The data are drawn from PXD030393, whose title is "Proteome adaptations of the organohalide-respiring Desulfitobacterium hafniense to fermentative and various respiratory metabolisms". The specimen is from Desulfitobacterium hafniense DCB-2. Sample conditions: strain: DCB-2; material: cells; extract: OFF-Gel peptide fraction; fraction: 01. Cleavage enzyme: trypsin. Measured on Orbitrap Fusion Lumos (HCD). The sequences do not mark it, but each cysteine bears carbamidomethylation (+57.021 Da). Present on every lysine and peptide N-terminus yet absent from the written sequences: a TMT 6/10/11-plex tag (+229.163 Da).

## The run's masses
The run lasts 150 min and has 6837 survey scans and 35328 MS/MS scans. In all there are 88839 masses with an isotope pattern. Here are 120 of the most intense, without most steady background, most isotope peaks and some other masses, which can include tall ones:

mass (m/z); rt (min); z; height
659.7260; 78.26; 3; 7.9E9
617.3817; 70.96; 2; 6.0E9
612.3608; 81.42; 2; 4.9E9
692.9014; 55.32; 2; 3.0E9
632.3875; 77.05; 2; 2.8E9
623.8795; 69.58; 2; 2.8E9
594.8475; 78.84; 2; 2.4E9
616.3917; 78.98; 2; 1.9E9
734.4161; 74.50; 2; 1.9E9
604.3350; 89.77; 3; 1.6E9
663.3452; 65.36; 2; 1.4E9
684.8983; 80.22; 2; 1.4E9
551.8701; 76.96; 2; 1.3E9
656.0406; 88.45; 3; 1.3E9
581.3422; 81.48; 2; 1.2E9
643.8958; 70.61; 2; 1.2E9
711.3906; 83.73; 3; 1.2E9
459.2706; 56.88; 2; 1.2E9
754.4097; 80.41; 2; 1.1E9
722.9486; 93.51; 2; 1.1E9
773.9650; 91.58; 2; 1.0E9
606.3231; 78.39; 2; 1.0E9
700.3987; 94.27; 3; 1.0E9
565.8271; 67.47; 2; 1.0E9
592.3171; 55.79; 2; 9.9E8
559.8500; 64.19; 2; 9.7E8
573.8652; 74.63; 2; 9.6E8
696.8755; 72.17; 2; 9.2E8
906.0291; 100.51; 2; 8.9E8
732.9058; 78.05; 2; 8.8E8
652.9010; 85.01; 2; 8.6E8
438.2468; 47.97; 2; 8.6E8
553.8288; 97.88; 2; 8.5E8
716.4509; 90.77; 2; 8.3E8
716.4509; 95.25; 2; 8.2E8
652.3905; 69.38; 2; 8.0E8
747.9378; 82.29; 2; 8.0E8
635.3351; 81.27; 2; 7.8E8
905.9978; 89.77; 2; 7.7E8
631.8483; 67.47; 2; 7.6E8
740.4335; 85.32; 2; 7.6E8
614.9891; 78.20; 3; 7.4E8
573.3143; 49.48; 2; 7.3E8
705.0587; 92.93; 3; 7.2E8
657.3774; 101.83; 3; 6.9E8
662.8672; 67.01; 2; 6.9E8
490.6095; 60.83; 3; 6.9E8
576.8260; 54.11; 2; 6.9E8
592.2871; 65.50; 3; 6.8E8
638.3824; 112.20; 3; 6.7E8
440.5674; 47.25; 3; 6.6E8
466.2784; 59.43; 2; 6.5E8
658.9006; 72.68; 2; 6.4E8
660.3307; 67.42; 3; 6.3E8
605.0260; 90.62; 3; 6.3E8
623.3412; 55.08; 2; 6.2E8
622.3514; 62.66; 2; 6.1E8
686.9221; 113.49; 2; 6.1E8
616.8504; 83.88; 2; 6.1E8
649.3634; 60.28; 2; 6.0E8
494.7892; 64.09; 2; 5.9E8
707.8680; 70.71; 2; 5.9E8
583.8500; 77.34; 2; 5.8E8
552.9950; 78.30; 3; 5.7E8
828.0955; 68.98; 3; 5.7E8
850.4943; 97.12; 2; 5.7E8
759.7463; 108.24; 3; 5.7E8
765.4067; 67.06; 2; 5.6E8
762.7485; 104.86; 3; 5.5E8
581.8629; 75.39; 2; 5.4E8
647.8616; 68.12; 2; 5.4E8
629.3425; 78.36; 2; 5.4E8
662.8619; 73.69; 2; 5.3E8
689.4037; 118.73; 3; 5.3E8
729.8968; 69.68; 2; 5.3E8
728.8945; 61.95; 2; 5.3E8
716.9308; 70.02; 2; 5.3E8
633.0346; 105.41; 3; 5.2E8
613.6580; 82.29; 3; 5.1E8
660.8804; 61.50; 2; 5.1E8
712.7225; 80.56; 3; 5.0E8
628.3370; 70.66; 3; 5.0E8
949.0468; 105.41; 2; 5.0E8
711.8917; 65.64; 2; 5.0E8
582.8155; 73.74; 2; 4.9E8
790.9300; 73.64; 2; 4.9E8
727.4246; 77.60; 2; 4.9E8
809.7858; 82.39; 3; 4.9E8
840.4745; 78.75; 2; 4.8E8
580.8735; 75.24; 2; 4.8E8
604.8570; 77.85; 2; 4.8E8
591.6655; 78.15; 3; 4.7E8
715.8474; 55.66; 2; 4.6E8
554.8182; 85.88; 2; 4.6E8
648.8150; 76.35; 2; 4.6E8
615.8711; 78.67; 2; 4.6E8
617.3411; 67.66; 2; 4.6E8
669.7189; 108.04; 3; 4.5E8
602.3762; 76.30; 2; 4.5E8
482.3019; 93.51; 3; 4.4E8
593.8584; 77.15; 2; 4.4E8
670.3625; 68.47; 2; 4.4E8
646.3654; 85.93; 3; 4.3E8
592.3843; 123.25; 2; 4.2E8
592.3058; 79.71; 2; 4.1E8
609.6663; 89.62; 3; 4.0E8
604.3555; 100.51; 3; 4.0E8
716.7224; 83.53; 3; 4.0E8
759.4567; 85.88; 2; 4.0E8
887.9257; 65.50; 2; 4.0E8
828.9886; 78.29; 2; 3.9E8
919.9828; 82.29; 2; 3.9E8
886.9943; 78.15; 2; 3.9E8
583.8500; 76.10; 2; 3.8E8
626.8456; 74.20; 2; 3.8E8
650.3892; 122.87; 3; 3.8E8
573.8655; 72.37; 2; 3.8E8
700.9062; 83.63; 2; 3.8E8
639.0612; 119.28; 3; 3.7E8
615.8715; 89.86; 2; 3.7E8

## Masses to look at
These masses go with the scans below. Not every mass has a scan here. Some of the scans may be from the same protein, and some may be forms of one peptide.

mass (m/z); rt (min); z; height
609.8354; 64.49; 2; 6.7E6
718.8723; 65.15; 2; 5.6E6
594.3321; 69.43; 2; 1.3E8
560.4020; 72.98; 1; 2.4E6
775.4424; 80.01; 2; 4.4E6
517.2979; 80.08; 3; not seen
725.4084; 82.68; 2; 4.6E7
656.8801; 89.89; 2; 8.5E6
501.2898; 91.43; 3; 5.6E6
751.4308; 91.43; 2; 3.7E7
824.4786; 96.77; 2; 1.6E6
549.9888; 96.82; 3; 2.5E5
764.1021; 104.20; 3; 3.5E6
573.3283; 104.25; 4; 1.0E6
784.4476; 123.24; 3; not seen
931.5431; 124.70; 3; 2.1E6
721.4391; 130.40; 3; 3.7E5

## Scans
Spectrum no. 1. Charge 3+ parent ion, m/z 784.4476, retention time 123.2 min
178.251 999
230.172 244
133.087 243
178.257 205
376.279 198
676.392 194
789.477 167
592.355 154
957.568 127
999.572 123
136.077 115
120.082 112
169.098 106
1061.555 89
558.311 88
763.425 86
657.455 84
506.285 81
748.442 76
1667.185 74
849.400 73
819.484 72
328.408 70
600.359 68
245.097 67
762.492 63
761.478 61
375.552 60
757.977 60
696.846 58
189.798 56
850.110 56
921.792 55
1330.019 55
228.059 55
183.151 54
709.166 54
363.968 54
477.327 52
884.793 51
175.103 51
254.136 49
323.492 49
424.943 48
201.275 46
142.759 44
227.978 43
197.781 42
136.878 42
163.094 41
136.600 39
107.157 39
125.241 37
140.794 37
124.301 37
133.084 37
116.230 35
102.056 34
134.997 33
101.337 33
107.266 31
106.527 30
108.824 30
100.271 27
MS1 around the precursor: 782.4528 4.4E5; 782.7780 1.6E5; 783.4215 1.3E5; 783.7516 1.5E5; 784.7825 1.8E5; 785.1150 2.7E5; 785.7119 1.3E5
Proposed peptide: FELGIPAFLAPM[+15.9949]AGVTDK
Probability: 0.90
Annotated peaks: 102.06 -> immonium E, 120.08 -> immonium F, 230.17 -> intact tag, 376.28 -> y1, 506.29 -> b2, 592.36 -> y3, 676.39 -> b4, 748.44 -> y5, 761.48 -> a5, 789.48 -> b5, 819.48 -> y6, 957.57 -> b7, 999.57 -> y8-CH4SO

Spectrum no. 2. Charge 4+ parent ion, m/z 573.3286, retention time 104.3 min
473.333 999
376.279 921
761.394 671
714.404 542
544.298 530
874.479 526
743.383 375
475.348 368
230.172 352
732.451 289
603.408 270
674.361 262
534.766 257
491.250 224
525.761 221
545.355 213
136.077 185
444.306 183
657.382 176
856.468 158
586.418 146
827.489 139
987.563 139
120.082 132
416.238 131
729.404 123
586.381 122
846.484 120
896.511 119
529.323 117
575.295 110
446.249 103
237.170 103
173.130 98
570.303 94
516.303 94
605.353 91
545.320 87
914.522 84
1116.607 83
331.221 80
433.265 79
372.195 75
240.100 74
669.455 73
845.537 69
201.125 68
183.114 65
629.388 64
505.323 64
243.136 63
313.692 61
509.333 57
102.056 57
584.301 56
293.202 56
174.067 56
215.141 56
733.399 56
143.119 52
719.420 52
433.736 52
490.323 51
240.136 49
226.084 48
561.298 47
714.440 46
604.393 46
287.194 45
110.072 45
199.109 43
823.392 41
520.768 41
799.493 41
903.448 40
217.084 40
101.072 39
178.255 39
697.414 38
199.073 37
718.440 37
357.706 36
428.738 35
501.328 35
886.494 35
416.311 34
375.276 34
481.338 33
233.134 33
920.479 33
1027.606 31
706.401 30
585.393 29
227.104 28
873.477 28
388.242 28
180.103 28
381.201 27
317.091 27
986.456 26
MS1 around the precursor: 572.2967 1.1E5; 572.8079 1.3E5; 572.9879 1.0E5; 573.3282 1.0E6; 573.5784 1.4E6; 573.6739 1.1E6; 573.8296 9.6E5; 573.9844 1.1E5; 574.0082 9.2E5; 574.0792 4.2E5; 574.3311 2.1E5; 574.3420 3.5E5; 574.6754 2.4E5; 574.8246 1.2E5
Proposed peptide: GEQIGISLTDSNLM[+15.9949]LPK
Probability: 0.99
Annotated peaks: 101.07 -> immonium Q, 102.06 -> immonium E, 230.17 -> intact tag, 237.17 -> y2^2, 287.19 -> b1, 376.28 -> y1, 388.24 -> a2, 416.24 -> b2, 473.33 -> y2, 516.30 -> a3, 544.30 -> b3, 586.42 -> y3, 629.39 -> a4, 657.38 -> b4, 669.46 -> y4-CH4SO, 714.40 -> b5, 799.49 -> a6, 827.49 -> b6, 896.51 -> b7-H2O, 914.52 -> b7, 1027.61 -> b8

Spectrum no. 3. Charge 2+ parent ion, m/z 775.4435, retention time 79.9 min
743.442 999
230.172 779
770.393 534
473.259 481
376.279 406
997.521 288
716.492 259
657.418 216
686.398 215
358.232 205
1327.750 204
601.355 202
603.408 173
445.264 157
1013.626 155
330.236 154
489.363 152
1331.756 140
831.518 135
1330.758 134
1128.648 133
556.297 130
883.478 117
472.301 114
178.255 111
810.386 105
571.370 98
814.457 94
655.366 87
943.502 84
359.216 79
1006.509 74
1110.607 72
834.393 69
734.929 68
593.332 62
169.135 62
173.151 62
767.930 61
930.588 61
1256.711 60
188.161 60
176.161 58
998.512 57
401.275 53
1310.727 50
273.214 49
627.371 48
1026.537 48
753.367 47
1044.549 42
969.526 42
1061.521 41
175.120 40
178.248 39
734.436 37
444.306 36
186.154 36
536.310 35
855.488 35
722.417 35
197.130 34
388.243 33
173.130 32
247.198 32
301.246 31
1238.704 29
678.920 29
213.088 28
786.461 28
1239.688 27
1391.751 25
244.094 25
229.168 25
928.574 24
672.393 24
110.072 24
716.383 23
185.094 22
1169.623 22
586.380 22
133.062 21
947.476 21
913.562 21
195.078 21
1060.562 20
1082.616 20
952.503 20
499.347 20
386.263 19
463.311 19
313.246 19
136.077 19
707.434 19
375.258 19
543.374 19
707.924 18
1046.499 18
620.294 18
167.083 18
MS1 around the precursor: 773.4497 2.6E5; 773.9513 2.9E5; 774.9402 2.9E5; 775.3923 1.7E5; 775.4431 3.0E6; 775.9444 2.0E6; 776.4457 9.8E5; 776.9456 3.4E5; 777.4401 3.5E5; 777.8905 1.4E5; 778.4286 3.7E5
Proposed peptide: QDM[+15.9949]VDLNIK
Probability: 0.99
Annotated peaks: 230.17 -> intact tag, 330.24 -> a1, 358.23 -> b1, 376.28 -> y1, 445.26 -> a2, 473.26 -> b2, 489.36 -> y2, 556.30 -> b3-CH4SO, 586.38 -> y3-NH3, 603.41 -> y3, 620.29 -> b3, 655.37 -> b4-CH4SO, 716.49 -> y4, 743.44 -> precursor-CH4SO^2, 770.39 -> b5-CH4SO, 831.52 -> y5, 834.39 -> b5, 883.48 -> b6-CH4SO, 913.56 -> y6-NH3, 930.59 -> y6, 947.48 -> b6, 997.52 -> b7-CH4SO, 1013.63 -> y7-CH4SO, 1061.52 -> b7, 1110.61 -> b8-CH4SO, 1128.65 -> y8-CH4SO
Probably co-isolated: ELVDQETVSSPVGCGCK (3+), giving 472.30 -> b2, 536.31 -> y2, 571.37 -> b3, 593.33 -> y3, 686.40 -> b4, 753.37 -> y4, 810.39 -> y5, 814.46 -> b5, 943.50 -> b6, 1006.51 -> y7, 1044.55 -> b7

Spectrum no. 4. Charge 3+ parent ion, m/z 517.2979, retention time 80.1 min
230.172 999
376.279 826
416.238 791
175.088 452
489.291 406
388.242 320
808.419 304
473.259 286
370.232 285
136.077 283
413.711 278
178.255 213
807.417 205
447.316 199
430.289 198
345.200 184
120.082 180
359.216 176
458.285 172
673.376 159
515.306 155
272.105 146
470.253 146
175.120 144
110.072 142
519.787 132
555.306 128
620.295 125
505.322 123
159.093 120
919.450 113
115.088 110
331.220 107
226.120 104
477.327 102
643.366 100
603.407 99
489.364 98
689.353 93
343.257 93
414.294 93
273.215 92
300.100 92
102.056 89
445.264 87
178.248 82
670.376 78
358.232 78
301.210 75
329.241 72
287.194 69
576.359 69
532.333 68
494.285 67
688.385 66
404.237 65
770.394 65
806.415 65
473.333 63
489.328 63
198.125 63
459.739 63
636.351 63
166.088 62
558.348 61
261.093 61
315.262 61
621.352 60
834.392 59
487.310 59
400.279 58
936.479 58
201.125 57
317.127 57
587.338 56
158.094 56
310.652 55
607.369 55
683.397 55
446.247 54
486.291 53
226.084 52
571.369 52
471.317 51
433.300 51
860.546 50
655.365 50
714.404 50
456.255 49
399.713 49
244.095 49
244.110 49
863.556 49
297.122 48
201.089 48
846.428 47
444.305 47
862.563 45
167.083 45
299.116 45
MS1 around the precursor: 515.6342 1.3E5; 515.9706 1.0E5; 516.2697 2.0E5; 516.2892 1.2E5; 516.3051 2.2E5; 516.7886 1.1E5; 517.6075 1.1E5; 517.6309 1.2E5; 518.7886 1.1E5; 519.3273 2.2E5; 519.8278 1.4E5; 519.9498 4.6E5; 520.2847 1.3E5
Same neutral mass as scan 3, in a different charge state and at about the same time. Recurring here: that scan's b1, b2, b3, b5, y1, y2 and y3.
Proposed peptide: QDM[+15.9949]VDLNIK
Probability: 0.90
Annotated peaks: 230.17 -> intact tag, 358.23 -> b1, 376.28 -> y1, 445.26 -> a2, 473.26 -> b2, 489.36 -> y2, 603.41 -> y3, 620.30 -> b3, 655.37 -> b4-CH4SO, 770.39 -> b5-CH4SO, 834.39 -> b5

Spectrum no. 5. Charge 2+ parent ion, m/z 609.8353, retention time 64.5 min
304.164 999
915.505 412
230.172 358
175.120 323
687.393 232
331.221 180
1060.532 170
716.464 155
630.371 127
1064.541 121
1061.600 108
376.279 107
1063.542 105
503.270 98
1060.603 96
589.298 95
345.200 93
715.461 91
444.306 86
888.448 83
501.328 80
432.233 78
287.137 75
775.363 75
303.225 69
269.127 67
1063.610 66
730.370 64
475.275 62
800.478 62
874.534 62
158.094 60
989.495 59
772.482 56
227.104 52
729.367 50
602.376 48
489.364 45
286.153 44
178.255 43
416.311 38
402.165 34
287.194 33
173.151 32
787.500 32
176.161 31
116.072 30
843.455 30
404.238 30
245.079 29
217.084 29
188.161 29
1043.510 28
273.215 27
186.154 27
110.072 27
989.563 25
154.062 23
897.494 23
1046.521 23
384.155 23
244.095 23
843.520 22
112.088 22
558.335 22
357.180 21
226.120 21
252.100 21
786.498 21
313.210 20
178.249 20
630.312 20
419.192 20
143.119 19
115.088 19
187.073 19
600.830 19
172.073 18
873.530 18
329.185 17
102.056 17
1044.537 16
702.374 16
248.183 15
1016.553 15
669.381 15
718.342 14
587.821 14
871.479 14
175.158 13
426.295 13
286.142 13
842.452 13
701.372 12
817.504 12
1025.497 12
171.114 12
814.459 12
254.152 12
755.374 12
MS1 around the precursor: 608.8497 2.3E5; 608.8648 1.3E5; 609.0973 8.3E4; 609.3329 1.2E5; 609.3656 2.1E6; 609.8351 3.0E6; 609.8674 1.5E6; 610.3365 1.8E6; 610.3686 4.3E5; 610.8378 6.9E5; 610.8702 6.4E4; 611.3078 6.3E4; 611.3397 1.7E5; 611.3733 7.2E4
Proposed peptide: TIGEGIDER
Probability: 0.99
Annotated peaks: 102.06 -> immonium E, 112.09 -> immonium R-NH3, 143.12 -> internal IG-CO, 158.09 -> y1-NH3, 171.11 -> internal IG, 175.12 -> y1, 187.07 -> internal GE, 217.08 -> internal DE-CO, 230.17 -> intact tag, 244.10 -> internal GEG, 245.08 -> internal DE, 286.14 -> internal GID, 286.15 -> y2-H2O, 287.14 -> y2-NH3, 303.23 -> a1, 304.16 -> y2, 331.22 -> b1, 357.18 -> internal IGEG, 402.17 -> y3-NH3, 416.31 -> a2, 419.19 -> y3, 426.30 -> b2-H2O, 444.31 -> b2, 501.33 -> b3, 589.30 -> y5, 600.83 -> precursor-H2O^2, 602.38 -> a4, 630.37 -> b4, 669.38 -> b5-H2O, 687.39 -> b5, 718.34 -> y6, 772.48 -> a6, 775.36 -> y7, 800.48 -> b6, 888.45 -> y8, 897.49 -> b7-H2O, 915.51 -> b7

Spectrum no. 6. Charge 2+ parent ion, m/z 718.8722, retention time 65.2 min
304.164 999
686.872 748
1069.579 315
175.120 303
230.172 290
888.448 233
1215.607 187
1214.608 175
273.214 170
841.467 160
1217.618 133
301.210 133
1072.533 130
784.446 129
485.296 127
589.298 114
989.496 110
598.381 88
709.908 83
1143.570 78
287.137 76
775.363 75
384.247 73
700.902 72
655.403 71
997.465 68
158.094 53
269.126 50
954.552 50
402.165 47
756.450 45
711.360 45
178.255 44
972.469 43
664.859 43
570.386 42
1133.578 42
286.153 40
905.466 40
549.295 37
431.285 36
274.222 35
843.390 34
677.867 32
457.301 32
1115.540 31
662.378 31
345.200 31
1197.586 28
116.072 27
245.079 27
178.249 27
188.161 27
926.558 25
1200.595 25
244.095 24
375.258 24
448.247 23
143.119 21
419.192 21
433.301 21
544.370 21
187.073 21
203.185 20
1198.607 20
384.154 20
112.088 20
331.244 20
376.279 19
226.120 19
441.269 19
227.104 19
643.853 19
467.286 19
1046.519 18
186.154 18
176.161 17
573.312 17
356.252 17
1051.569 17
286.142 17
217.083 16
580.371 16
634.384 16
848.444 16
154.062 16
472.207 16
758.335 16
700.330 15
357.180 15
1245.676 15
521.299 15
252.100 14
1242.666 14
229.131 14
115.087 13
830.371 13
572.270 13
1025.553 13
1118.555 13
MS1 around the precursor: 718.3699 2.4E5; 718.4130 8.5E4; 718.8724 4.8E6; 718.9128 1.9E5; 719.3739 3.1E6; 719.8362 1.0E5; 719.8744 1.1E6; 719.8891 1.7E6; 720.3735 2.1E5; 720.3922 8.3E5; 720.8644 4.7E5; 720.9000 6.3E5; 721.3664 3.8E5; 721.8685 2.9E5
Relative to scan 5, the neutral mass is about 218.07 Da heavier. Recurring here: that scan's y1, y2, y3, y5, y7 and y8. Shifted by that mass: scan 5's b1 to 549.30 (b3 here), b2 to 662.38 (b4 here), b4 to 848.44 (b6 here), b5 to 905.47 (b7 here), b7 to 1133.58 (b9 here).
Proposed peptide: AM[+15.9949]TIGEGIDER
Probability: 0.99
Annotated peaks: 112.09 -> immonium R-NH3, 158.09 -> y1-NH3, 175.12 -> y1, 230.17 -> intact tag, 244.10 -> internal GEG, 273.21 -> a1, 286.14 -> internal GID, 286.15 -> y2-H2O, 287.14 -> y2-NH3, 301.21 -> b1, 304.16 -> y2, 357.18 -> internal IGEG, 384.25 -> b2-CH4SO, 402.17 -> y3-NH3, 419.19 -> y3, 448.25 -> b2, 485.30 -> b3-CH4SO, 521.30 -> a3, 549.30 -> b3, 572.27 -> y5-NH3, 589.30 -> y5, 598.38 -> b4-CH4SO, 634.38 -> a4, 655.40 -> b5-CH4SO, 662.38 -> b4, 686.87 -> precursor-CH4SO^2, 700.33 -> y6-H2O, 758.34 -> y7-NH3, 775.36 -> y7, 784.45 -> b6-CH4SO, 841.47 -> b7-CH4SO, 848.44 -> b6, 888.45 -> y8, 905.47 -> b7, 954.55 -> b8-CH4SO, 972.47 -> y9-NH3, 989.50 -> y9, 1069.58 -> b9-CH4SO, 1072.53 -> y10-CH4SO, 1133.58 -> b9

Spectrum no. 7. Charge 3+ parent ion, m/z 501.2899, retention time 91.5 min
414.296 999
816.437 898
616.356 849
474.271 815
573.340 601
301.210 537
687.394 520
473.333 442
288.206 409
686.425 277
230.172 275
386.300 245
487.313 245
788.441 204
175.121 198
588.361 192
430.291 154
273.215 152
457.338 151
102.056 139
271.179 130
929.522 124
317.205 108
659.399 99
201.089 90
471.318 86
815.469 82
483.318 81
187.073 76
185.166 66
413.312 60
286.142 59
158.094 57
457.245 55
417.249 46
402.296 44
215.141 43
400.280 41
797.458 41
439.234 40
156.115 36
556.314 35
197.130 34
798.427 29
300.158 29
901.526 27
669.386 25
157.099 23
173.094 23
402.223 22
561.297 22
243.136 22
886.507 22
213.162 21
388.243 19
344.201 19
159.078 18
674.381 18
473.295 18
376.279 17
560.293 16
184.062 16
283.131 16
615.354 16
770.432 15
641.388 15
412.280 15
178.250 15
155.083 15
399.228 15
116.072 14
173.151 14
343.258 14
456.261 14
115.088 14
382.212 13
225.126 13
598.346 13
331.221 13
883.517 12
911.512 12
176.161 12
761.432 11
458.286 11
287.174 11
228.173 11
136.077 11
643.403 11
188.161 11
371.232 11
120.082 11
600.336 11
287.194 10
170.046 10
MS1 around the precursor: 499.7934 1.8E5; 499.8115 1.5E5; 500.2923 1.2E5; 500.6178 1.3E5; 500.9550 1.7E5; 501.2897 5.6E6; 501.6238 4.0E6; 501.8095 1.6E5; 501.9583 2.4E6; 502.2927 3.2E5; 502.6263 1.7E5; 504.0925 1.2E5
Proposed peptide: SLGEAELVGELR
Probability: 0.99
Annotated peaks: 102.06 -> immonium E, 157.10 -> internal VG, 158.09 -> y1-NH3, 159.08 -> internal GE-CO, 173.09 -> internal EA-CO, 175.12 -> y1, 185.17 -> internal LV-CO, 187.07 -> internal GE, 201.09 -> internal EA, 213.16 -> internal LV, 215.14 -> internal EL-CO, 225.13 -> internal EL-H2O, 230.17 -> intact tag, 243.14 -> internal EL, 271.18 -> y2-NH3, 286.14 -> internal VGE, 287.17 -> y5^2, 288.21 -> y2, 300.16 -> internal LGE, 317.21 -> b1, 399.23 -> internal ELVG, 402.30 -> a2, 412.28 -> b2-H2O, 417.25 -> y3, 430.29 -> b2, 456.26 -> y4-H2O, 457.25 -> y4-NH3, 474.27 -> y4, 487.31 -> b3, 556.31 -> y5-NH3, 573.34 -> y5, 588.36 -> a4, 598.35 -> b4-H2O, 616.36 -> b4, 659.40 -> a5, 669.39 -> b5-H2O, 686.43 -> y6, 687.39 -> b5, 788.44 -> a6, 797.46 -> y7-H2O, 798.43 -> b6-H2O, 815.47 -> y7, 816.44 -> b6, 886.51 -> y8, 901.53 -> a7, 911.51 -> b7-H2O, 929.52 -> b7

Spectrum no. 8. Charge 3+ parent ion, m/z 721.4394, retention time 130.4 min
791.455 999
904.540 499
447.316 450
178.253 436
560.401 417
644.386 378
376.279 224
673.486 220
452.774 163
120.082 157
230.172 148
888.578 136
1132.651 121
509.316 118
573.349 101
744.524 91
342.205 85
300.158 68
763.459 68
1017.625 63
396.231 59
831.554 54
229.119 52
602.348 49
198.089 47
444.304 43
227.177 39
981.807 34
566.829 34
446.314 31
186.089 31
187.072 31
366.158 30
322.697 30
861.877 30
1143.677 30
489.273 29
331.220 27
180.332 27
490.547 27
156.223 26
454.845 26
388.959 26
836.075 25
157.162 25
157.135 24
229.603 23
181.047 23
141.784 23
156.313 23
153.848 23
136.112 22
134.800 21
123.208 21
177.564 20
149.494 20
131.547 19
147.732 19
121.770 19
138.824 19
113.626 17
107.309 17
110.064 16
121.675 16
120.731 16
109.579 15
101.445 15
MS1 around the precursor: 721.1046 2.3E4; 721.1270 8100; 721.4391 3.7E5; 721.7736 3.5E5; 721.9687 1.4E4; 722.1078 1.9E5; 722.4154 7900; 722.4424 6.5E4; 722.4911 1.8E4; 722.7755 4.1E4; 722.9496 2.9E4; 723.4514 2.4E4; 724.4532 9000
Proposed peptide: TLEAFILDAAGSAILAK
Probability: 0.99
Annotated peaks: 120.08 -> immonium F, 187.07 -> internal DA, 227.18 -> internal IL, 229.12 -> internal LD, 230.17 -> intact tag, 300.16 -> internal LDA, 331.22 -> b1, 342.21 -> internal ILD, 376.28 -> y1, 444.30 -> b2, 447.32 -> y2, 489.27 -> internal FILD, 560.40 -> y3, 573.35 -> b3, 644.39 -> b4, 673.49 -> y4, 744.52 -> y5, 763.46 -> a5, 791.46 -> b5, 831.55 -> y6, 888.58 -> y7, 904.54 -> b6, 1017.63 -> b7, 1132.65 -> b8

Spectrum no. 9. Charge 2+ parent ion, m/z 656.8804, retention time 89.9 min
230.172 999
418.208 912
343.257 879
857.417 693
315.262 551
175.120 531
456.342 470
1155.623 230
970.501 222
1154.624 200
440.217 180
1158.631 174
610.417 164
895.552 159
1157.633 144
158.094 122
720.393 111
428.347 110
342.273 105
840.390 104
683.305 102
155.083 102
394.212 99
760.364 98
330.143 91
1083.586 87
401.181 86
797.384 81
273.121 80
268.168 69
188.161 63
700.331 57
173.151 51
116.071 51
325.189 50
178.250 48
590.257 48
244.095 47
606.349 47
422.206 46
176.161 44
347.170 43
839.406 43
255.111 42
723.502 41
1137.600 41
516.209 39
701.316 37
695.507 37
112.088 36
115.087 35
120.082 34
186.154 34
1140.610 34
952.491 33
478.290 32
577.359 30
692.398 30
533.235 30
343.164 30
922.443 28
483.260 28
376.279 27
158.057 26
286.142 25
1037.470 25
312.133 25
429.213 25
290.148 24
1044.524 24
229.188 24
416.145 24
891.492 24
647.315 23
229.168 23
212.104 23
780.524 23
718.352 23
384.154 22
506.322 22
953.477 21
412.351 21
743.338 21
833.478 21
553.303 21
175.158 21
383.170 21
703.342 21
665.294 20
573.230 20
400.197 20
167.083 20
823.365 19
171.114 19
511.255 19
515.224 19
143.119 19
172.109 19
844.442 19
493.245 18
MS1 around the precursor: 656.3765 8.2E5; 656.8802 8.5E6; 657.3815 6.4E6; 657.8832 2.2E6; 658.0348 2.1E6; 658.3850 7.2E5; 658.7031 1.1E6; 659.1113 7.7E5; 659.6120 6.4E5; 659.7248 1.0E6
Proposed peptide: IIPGLGDAGDR
Probability: 0.99
Annotated peaks: 112.09 -> immonium R-NH3, 143.12 -> internal GL-CO, 155.08 -> internal PG, 158.09 -> y1-NH3, 171.11 -> internal GL, 175.12 -> y1, 230.17 -> intact tag, 244.10 -> internal GDA, 268.17 -> internal IPG, 273.12 -> y2-NH3, 286.14 -> internal LGD, 290.15 -> y2, 315.26 -> a1, 325.19 -> internal PGLG, 330.14 -> y3-NH3, 343.16 -> internal GLGD, 343.26 -> b1, 347.17 -> y3, 400.20 -> y4-H2O, 401.18 -> y4-NH3, 418.21 -> y4, 428.35 -> a2, 429.21 -> y9^2, 440.22 -> internal PGLGD, 456.34 -> b2, 511.26 -> internal PGLGDA, 515.22 -> y5-H2O, 516.21 -> y5-NH3, 533.24 -> y5, 573.23 -> y6-NH3, 590.26 -> y6, 610.42 -> b4, 695.51 -> a5, 703.34 -> y7, 723.50 -> b5, 743.34 -> y8-NH3, 760.36 -> y8, 780.52 -> b6, 839.41 -> y9-H2O, 840.39 -> y9-NH3, 857.42 -> y9, 895.55 -> b7, 952.49 -> y10-H2O, 953.48 -> y10-NH3, 970.50 -> y10

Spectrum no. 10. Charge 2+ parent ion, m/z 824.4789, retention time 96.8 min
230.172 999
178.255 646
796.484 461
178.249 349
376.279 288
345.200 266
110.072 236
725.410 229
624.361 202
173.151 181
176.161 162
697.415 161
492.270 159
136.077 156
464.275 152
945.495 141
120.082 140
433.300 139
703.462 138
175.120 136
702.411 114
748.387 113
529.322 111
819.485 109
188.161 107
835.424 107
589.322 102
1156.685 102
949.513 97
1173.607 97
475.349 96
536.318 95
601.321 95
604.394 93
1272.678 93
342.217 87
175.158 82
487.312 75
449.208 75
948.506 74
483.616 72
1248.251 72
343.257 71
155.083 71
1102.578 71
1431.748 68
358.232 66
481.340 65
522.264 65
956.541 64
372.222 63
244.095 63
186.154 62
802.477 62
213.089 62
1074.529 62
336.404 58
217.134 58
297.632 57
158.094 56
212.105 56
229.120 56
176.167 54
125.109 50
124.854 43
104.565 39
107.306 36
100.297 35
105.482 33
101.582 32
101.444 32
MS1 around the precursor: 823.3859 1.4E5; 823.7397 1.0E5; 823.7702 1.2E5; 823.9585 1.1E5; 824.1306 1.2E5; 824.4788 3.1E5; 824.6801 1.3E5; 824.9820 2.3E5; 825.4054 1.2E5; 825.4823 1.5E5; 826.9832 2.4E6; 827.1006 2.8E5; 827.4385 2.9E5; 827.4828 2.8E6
Proposed peptide: DFPLQDVEVK
Probability: 0.99
Annotated peaks: 120.08 -> immonium F, 230.17 -> intact tag, 345.20 -> b1, 376.28 -> y1, 464.28 -> a2, 475.35 -> y2, 492.27 -> b2, 589.32 -> b3, 604.39 -> y3, 702.41 -> b4, 703.46 -> y4, 945.50 -> b6, 1156.69 -> y8, 1173.61 -> b8, 1272.68 -> b9
Probably co-isolated: QENFSLPGLGQIHADTVGK (3+), giving 433.30 -> y2, 601.32 -> b3, 748.39 -> b4, 819.49 -> y6, 835.42 -> b5, 948.51 -> b6, 956.54 -> y7, 1102.58 -> b8

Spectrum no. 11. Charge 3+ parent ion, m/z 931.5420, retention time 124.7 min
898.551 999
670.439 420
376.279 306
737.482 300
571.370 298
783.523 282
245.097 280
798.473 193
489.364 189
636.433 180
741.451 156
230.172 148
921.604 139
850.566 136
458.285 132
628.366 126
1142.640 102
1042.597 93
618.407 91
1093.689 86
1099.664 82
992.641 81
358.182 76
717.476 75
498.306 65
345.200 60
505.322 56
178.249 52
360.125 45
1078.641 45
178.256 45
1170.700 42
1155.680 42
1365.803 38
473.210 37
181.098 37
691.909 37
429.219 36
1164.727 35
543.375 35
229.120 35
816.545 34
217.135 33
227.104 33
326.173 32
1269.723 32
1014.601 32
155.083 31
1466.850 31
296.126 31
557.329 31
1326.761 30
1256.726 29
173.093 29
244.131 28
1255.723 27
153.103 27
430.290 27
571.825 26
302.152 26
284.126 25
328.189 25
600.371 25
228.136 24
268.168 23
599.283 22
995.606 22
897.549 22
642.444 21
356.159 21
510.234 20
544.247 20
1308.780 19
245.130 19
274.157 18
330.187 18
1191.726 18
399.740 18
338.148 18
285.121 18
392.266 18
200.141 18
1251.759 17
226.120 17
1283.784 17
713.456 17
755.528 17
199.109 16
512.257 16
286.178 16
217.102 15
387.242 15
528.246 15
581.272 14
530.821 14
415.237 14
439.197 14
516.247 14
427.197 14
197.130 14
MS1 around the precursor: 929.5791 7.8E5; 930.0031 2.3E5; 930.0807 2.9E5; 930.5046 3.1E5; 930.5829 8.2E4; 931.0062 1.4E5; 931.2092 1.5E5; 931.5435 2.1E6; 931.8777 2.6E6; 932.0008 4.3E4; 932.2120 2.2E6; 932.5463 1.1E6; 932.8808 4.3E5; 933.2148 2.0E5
Proposed peptide: DLIVIDPM[+15.9949]LATGGSATAAITFLK
Probability: 0.99
Annotated peaks: 155.08 -> internal AT-H2O, 173.09 -> internal AT, 217.10 -> internal PM[+15.9949]-CO, 226.12 -> internal ATA-H2O, 229.12 -> internal ID, 230.17 -> intact tag, 244.13 -> internal ATA, 245.10 -> internal PM[+15.9949], 268.17 -> internal LAT-H2O, 286.18 -> internal LAT, 326.17 -> internal IDP, 328.19 -> internal VID, 345.20 -> b1, 358.18 -> internal PM[+15.9949]L, 360.13 -> internal DPM[+15.9949], 376.28 -> y1, 429.22 -> internal PM[+15.9949]LA, 430.29 -> a2, 458.29 -> b2, 473.21 -> internal IDPM[+15.9949], 489.36 -> y2, 543.38 -> a3, 571.37 -> b3, 636.43 -> y3, 642.44 -> a4, 670.44 -> b4, 737.48 -> y4, 755.53 -> a5, 783.52 -> b5, 850.57 -> y5, 898.55 -> b6, 921.60 -> y6, 992.64 -> y7, 995.61 -> b7, 1078.64 -> b8-CH4SO, 1093.69 -> y8, 1142.64 -> b8, 1164.73 -> y9, 1191.73 -> b9-CH4SO, 1251.76 -> y10, 1255.72 -> b9, 1256.73 -> b9 13C, 1308.78 -> y11, 1326.76 -> b10, 1365.80 -> y12, 1466.85 -> y13

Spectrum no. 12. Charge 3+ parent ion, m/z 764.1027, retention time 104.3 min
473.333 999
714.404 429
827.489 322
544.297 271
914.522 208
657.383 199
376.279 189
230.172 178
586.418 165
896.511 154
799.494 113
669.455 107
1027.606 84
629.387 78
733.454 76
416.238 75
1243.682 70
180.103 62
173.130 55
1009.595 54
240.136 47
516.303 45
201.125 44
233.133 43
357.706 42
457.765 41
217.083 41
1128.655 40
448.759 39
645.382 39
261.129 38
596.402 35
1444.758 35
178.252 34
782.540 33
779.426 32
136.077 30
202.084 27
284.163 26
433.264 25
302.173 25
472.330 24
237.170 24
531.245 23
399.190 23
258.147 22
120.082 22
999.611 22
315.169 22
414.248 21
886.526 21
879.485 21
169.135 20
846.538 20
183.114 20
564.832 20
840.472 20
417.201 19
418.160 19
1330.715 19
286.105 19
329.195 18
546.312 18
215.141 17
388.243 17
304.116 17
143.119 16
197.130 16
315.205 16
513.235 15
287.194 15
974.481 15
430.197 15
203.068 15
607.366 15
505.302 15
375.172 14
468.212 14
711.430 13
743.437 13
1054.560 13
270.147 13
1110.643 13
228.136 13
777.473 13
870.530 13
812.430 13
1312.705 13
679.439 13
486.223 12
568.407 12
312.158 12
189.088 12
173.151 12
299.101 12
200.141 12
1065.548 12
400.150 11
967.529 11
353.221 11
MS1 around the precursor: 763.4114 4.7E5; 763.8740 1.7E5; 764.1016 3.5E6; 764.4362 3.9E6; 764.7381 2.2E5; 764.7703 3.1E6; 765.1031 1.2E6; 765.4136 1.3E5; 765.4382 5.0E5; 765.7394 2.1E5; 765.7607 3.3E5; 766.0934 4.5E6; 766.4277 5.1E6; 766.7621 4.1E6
Same neutral mass as scan 2, at another charge and at about the same time. Shared peaks include scan 2's b5, b6, b7, b8, y1, y2, y2^2 and y3.
Proposed peptide: GEQIGISLTDSNLM[+15.9949]LPK
Probability: 0.99
Annotated peaks: 173.13 -> internal IS-CO, 183.11 -> internal IS-H2O, 189.09 -> internal TD-CO, 197.13 -> internal LT-H2O, 200.14 -> internal NL-CO, 201.13 -> internal IS, 202.08 -> internal SN, 203.07 -> internal DS, 215.14 -> internal LT, 217.08 -> internal TD, 228.14 -> internal NL, 230.17 -> intact tag, 233.13 -> internal LM[+15.9949]-CO, 237.17 -> y2^2, 240.14 -> internal GIS-H2O, 258.15 -> internal GIS, 261.13 -> internal LM[+15.9949], 284.16 -> internal SLT-H2O, 286.11 -> internal TDS-H2O, 287.19 -> b1, 302.17 -> internal SLT, 304.12 -> internal TDS, 315.17 -> internal SNL, 375.17 -> internal NLM[+15.9949], 376.28 -> y1, 388.24 -> a2, 416.24 -> b2, 417.20 -> internal SLTD, 418.16 -> internal TDSN, 430.20 -> internal DSNL, 473.33 -> y2, 516.30 -> a3, 544.30 -> b3, 568.41 -> y3-H2O, 586.42 -> y3, 629.39 -> a4, 657.38 -> b4, 669.46 -> y4-CH4SO, 714.40 -> b5, 733.45 -> y4, 782.54 -> y5-CH4SO, 799.49 -> a6, 827.49 -> b6, 846.54 -> y5, 886.53 -> a7, 896.51 -> b7-H2O, 914.52 -> b7, 999.61 -> a8, 1009.60 -> b8-H2O, 1027.61 -> b8, 1110.64 -> b9-H2O, 1128.66 -> b9, 1243.68 -> b10, 1312.71 -> b11-H2O, 1330.72 -> b11, 1444.76 -> b12

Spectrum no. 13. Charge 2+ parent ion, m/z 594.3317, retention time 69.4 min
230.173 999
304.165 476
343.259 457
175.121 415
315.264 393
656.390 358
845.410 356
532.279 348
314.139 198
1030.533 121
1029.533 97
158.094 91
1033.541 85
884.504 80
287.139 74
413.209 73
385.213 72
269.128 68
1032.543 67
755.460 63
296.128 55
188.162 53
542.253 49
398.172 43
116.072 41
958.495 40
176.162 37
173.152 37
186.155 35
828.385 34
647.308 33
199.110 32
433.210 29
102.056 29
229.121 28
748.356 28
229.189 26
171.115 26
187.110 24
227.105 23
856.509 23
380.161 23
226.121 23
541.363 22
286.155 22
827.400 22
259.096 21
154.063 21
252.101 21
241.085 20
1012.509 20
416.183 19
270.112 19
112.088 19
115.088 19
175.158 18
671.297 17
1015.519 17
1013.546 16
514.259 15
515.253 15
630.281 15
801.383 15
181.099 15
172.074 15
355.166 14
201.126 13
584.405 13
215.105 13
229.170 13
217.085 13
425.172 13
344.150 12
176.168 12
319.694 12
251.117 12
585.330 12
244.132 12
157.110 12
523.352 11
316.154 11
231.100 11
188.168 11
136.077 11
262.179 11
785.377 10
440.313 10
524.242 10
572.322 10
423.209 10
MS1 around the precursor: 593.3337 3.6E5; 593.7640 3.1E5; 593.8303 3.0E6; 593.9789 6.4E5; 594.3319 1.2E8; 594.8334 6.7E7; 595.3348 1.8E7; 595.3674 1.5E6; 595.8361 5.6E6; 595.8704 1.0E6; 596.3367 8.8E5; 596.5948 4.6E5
Proposed peptide: LPTDVEER
Probability: 0.99
Annotated peaks: 102.06 -> immonium E, 112.09 -> immonium R-NH3, 157.11 -> y1-H2O, 158.09 -> y1-NH3, 171.12 -> internal PT-CO, 175.12 -> y1, 181.10 -> internal PT-H2O, 187.11 -> internal DV-CO, 199.11 -> internal PT, 201.13 -> internal VE-CO, 215.11 -> internal DV, 217.09 -> internal TD, 229.12 -> internal VE, 230.17 -> intact tag, 231.10 -> internal EE-CO, 241.09 -> internal EE-H2O, 259.10 -> internal EE, 286.16 -> y2-H2O, 287.14 -> y2-NH3, 296.13 -> internal PTD-H2O, 304.17 -> y2, 314.14 -> internal PTD, 315.26 -> a1, 316.15 -> internal TDV, 343.26 -> b1, 344.15 -> internal DVE, 413.21 -> internal PTDV, 416.18 -> y3-NH3, 423.21 -> y7^2, 433.21 -> y3, 440.31 -> b2, 515.25 -> y4-NH3, 523.35 -> b3-H2O, 532.28 -> y4, 541.36 -> b3, 542.25 -> internal PTDVE, 585.33 -> precursor-H2O^2, 630.28 -> y5-NH3, 647.31 -> y5, 656.39 -> b4, 671.30 -> internal PTDVEE, 748.36 -> y6, 755.46 -> b5, 827.40 -> y7-H2O, 828.39 -> y7-NH3, 845.41 -> y7, 856.51 -> a6, 884.50 -> b6, 1013.55 -> b7

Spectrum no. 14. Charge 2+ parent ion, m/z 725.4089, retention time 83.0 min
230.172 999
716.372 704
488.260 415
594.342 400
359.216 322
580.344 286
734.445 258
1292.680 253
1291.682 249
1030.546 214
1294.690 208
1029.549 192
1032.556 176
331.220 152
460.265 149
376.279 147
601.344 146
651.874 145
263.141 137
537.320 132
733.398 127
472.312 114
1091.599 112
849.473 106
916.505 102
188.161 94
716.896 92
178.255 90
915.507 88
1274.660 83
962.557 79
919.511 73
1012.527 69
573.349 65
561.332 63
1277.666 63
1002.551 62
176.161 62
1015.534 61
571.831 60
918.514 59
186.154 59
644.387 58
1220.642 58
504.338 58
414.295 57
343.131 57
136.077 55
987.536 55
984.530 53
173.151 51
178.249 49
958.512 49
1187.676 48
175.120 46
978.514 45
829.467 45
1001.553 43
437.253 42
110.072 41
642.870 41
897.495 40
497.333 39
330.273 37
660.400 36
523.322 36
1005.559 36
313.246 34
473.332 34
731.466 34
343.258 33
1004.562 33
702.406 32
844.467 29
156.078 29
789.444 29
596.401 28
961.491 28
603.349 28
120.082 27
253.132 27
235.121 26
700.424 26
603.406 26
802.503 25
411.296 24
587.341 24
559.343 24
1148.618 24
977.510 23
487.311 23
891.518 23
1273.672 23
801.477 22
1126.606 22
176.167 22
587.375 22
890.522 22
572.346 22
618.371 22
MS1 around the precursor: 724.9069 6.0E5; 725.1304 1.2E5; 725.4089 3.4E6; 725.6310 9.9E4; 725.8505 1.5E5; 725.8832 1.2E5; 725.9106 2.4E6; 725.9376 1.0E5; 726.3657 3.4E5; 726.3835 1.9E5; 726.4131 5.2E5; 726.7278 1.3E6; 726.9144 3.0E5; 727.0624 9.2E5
Proposed peptide: EEIDKNPF
Probability: 0.99
Annotated peaks: 120.08 -> immonium F, 230.17 -> intact tag, 263.14 -> y2, 331.22 -> a1, 359.22 -> b1, 460.27 -> a2, 488.26 -> b2, 537.32 -> b5^2, 573.35 -> a3, 587.34 -> internal DKN, 594.34 -> b6^2, 601.34 -> b3, 642.87 -> b7^2, 700.42 -> internal IDKN, 716.37 -> b4, 716.90 -> precursor-NH3^2, 734.45 -> y4, 849.47 -> y5, 962.56 -> y6, 1091.60 -> y7, 1187.68 -> b6

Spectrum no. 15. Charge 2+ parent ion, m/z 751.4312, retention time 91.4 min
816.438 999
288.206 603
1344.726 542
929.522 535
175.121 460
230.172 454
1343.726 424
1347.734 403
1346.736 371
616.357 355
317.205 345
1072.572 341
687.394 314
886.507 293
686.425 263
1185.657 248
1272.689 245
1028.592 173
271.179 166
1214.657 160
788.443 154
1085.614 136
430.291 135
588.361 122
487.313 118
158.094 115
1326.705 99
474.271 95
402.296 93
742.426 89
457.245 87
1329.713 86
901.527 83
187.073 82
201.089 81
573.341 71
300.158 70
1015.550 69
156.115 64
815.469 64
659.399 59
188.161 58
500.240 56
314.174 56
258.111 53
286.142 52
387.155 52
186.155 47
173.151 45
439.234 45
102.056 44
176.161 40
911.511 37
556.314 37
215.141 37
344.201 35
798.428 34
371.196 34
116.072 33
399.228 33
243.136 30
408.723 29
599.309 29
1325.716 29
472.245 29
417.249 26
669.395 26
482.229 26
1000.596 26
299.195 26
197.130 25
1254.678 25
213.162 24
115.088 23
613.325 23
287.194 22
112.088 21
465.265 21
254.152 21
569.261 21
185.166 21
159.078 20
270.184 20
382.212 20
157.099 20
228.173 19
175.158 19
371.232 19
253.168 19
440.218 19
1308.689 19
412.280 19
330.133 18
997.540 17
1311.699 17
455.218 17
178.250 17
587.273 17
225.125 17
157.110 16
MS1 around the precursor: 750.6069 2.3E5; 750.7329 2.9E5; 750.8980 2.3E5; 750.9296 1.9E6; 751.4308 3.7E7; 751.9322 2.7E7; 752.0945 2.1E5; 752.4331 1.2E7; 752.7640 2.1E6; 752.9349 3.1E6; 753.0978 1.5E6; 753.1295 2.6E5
The same neutral mass as scan 7, at another charge and at about the same time. The peaks in common include scan 7's y1, y2, y3, y4, y5, y6, y7 and y8.
Proposed peptide: SLGEAELVGELR
Probability: 0.99
Annotated peaks: 102.06 -> immonium E, 112.09 -> immonium R-NH3, 157.10 -> internal VG, 157.11 -> y1-H2O, 158.09 -> y1-NH3, 159.08 -> internal GE-CO, 175.12 -> y1, 185.17 -> internal LV-CO, 187.07 -> internal GE, 201.09 -> internal EA, 213.16 -> internal LV, 215.14 -> internal EL-CO, 225.13 -> internal EL-H2O, 230.17 -> intact tag, 243.14 -> internal EL, 258.11 -> internal GEA, 270.18 -> internal LVG, 271.18 -> y2-NH3, 286.14 -> internal VGE, 288.21 -> y2, 300.16 -> internal LGE, 314.17 -> internal AEL, 317.21 -> b1, 330.13 -> internal EAE, 371.20 -> internal LGEA, 387.16 -> internal GEAE, 399.23 -> internal ELVG, 402.30 -> a2, 412.28 -> b2-H2O, 417.25 -> y3, 430.29 -> b2, 457.25 -> y4-NH3, 474.27 -> y4, 487.31 -> b3, 556.31 -> y5-NH3, 573.34 -> y5, 588.36 -> a4, 616.36 -> b4, 659.40 -> a5, 669.40 -> y6-NH3, 686.43 -> y6, 687.39 -> b5, 742.43 -> precursor-H2O^2, 788.44 -> a6, 798.43 -> b6-H2O, 815.47 -> y7, 816.44 -> b6, 886.51 -> y8, 901.53 -> a7, 911.51 -> b7-H2O, 929.52 -> b7, 997.54 -> y9-H2O, 1000.60 -> a8, 1015.55 -> y9, 1028.59 -> b8, 1072.57 -> y10, 1085.61 -> b9, 1185.66 -> y11, 1214.66 -> b10

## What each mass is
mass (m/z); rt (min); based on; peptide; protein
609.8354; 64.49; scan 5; TIGEGIDER; Vitamin B12 dependent methionine synthase activation region (B8FSA6)
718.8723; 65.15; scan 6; AM[+15.9949]TIGEGIDER; Vitamin B12 dependent methionine synthase activation region (B8FSA6)
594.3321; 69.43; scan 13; LPTDVEER; upp
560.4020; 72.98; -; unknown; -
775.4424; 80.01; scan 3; QDM[+15.9949]VDLNIK; Vitamin B12 dependent methionine synthase activation region (B8FSA6)
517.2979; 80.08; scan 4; QDM[+15.9949]VDLNIK; Vitamin B12 dependent methionine synthase activation region (B8FSA6)
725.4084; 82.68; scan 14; EEIDKNPF; Fatty acid biosynthesis transcriptional regulator (B8FRS8)
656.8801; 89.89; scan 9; IIPGLGDAGDR; upp
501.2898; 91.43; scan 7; SLGEAELVGELR; Fatty acid biosynthesis transcriptional regulator (B8FRS8)
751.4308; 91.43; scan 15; SLGEAELVGELR; Fatty acid biosynthesis transcriptional regulator (B8FRS8)
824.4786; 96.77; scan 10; DFPLQDVEVK; upp
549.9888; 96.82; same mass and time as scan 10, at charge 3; DFPLQDVEVK; upp
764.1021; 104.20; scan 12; GEQIGISLTDSNLM[+15.9949]LPK; Vitamin B12 dependent methionine synthase activation region (B8FSA6)
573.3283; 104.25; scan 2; GEQIGISLTDSNLM[+15.9949]LPK; Vitamin B12 dependent methionine synthase activation region (B8FSA6)
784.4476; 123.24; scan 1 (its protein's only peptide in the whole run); FELGIPAFLAPM[+15.9949]AGVTDK; tRNA-dihydrouridine synthase (B8FZE6) (rests on one peptide)
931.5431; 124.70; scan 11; DLIVIDPM[+15.9949]LATGGSATAAITFLK; upp
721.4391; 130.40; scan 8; TLEAFILDAAGSAILAK; Vitamin B12 dependent methionine synthase activation region (B8FSA6)

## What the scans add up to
- Scans 2, 3, 4, 5, 6, 8 and 12: 5 peptides of Vitamin B12 dependent methionine synthase activation region (Dhaf_3878, B8FSA6). These scans cover residues 34-42, 97-107, 117-133 and 179-195 of its 236 residues.
- Scans 7, 14 and 15: 2 peptides of Fatty acid biosynthesis transcriptional regulator (Dhaf_3822, B8FRS8). These scans cover residues 15-22 and 68-79 of its 189 residues.
- Scans 9, 10, 11 and 13: 4 peptides of Uracil phosphoribosyltransferase (upp, B8FZ68). These scans cover residues 47-56, 118-148 and 194-204 of its 209 residues.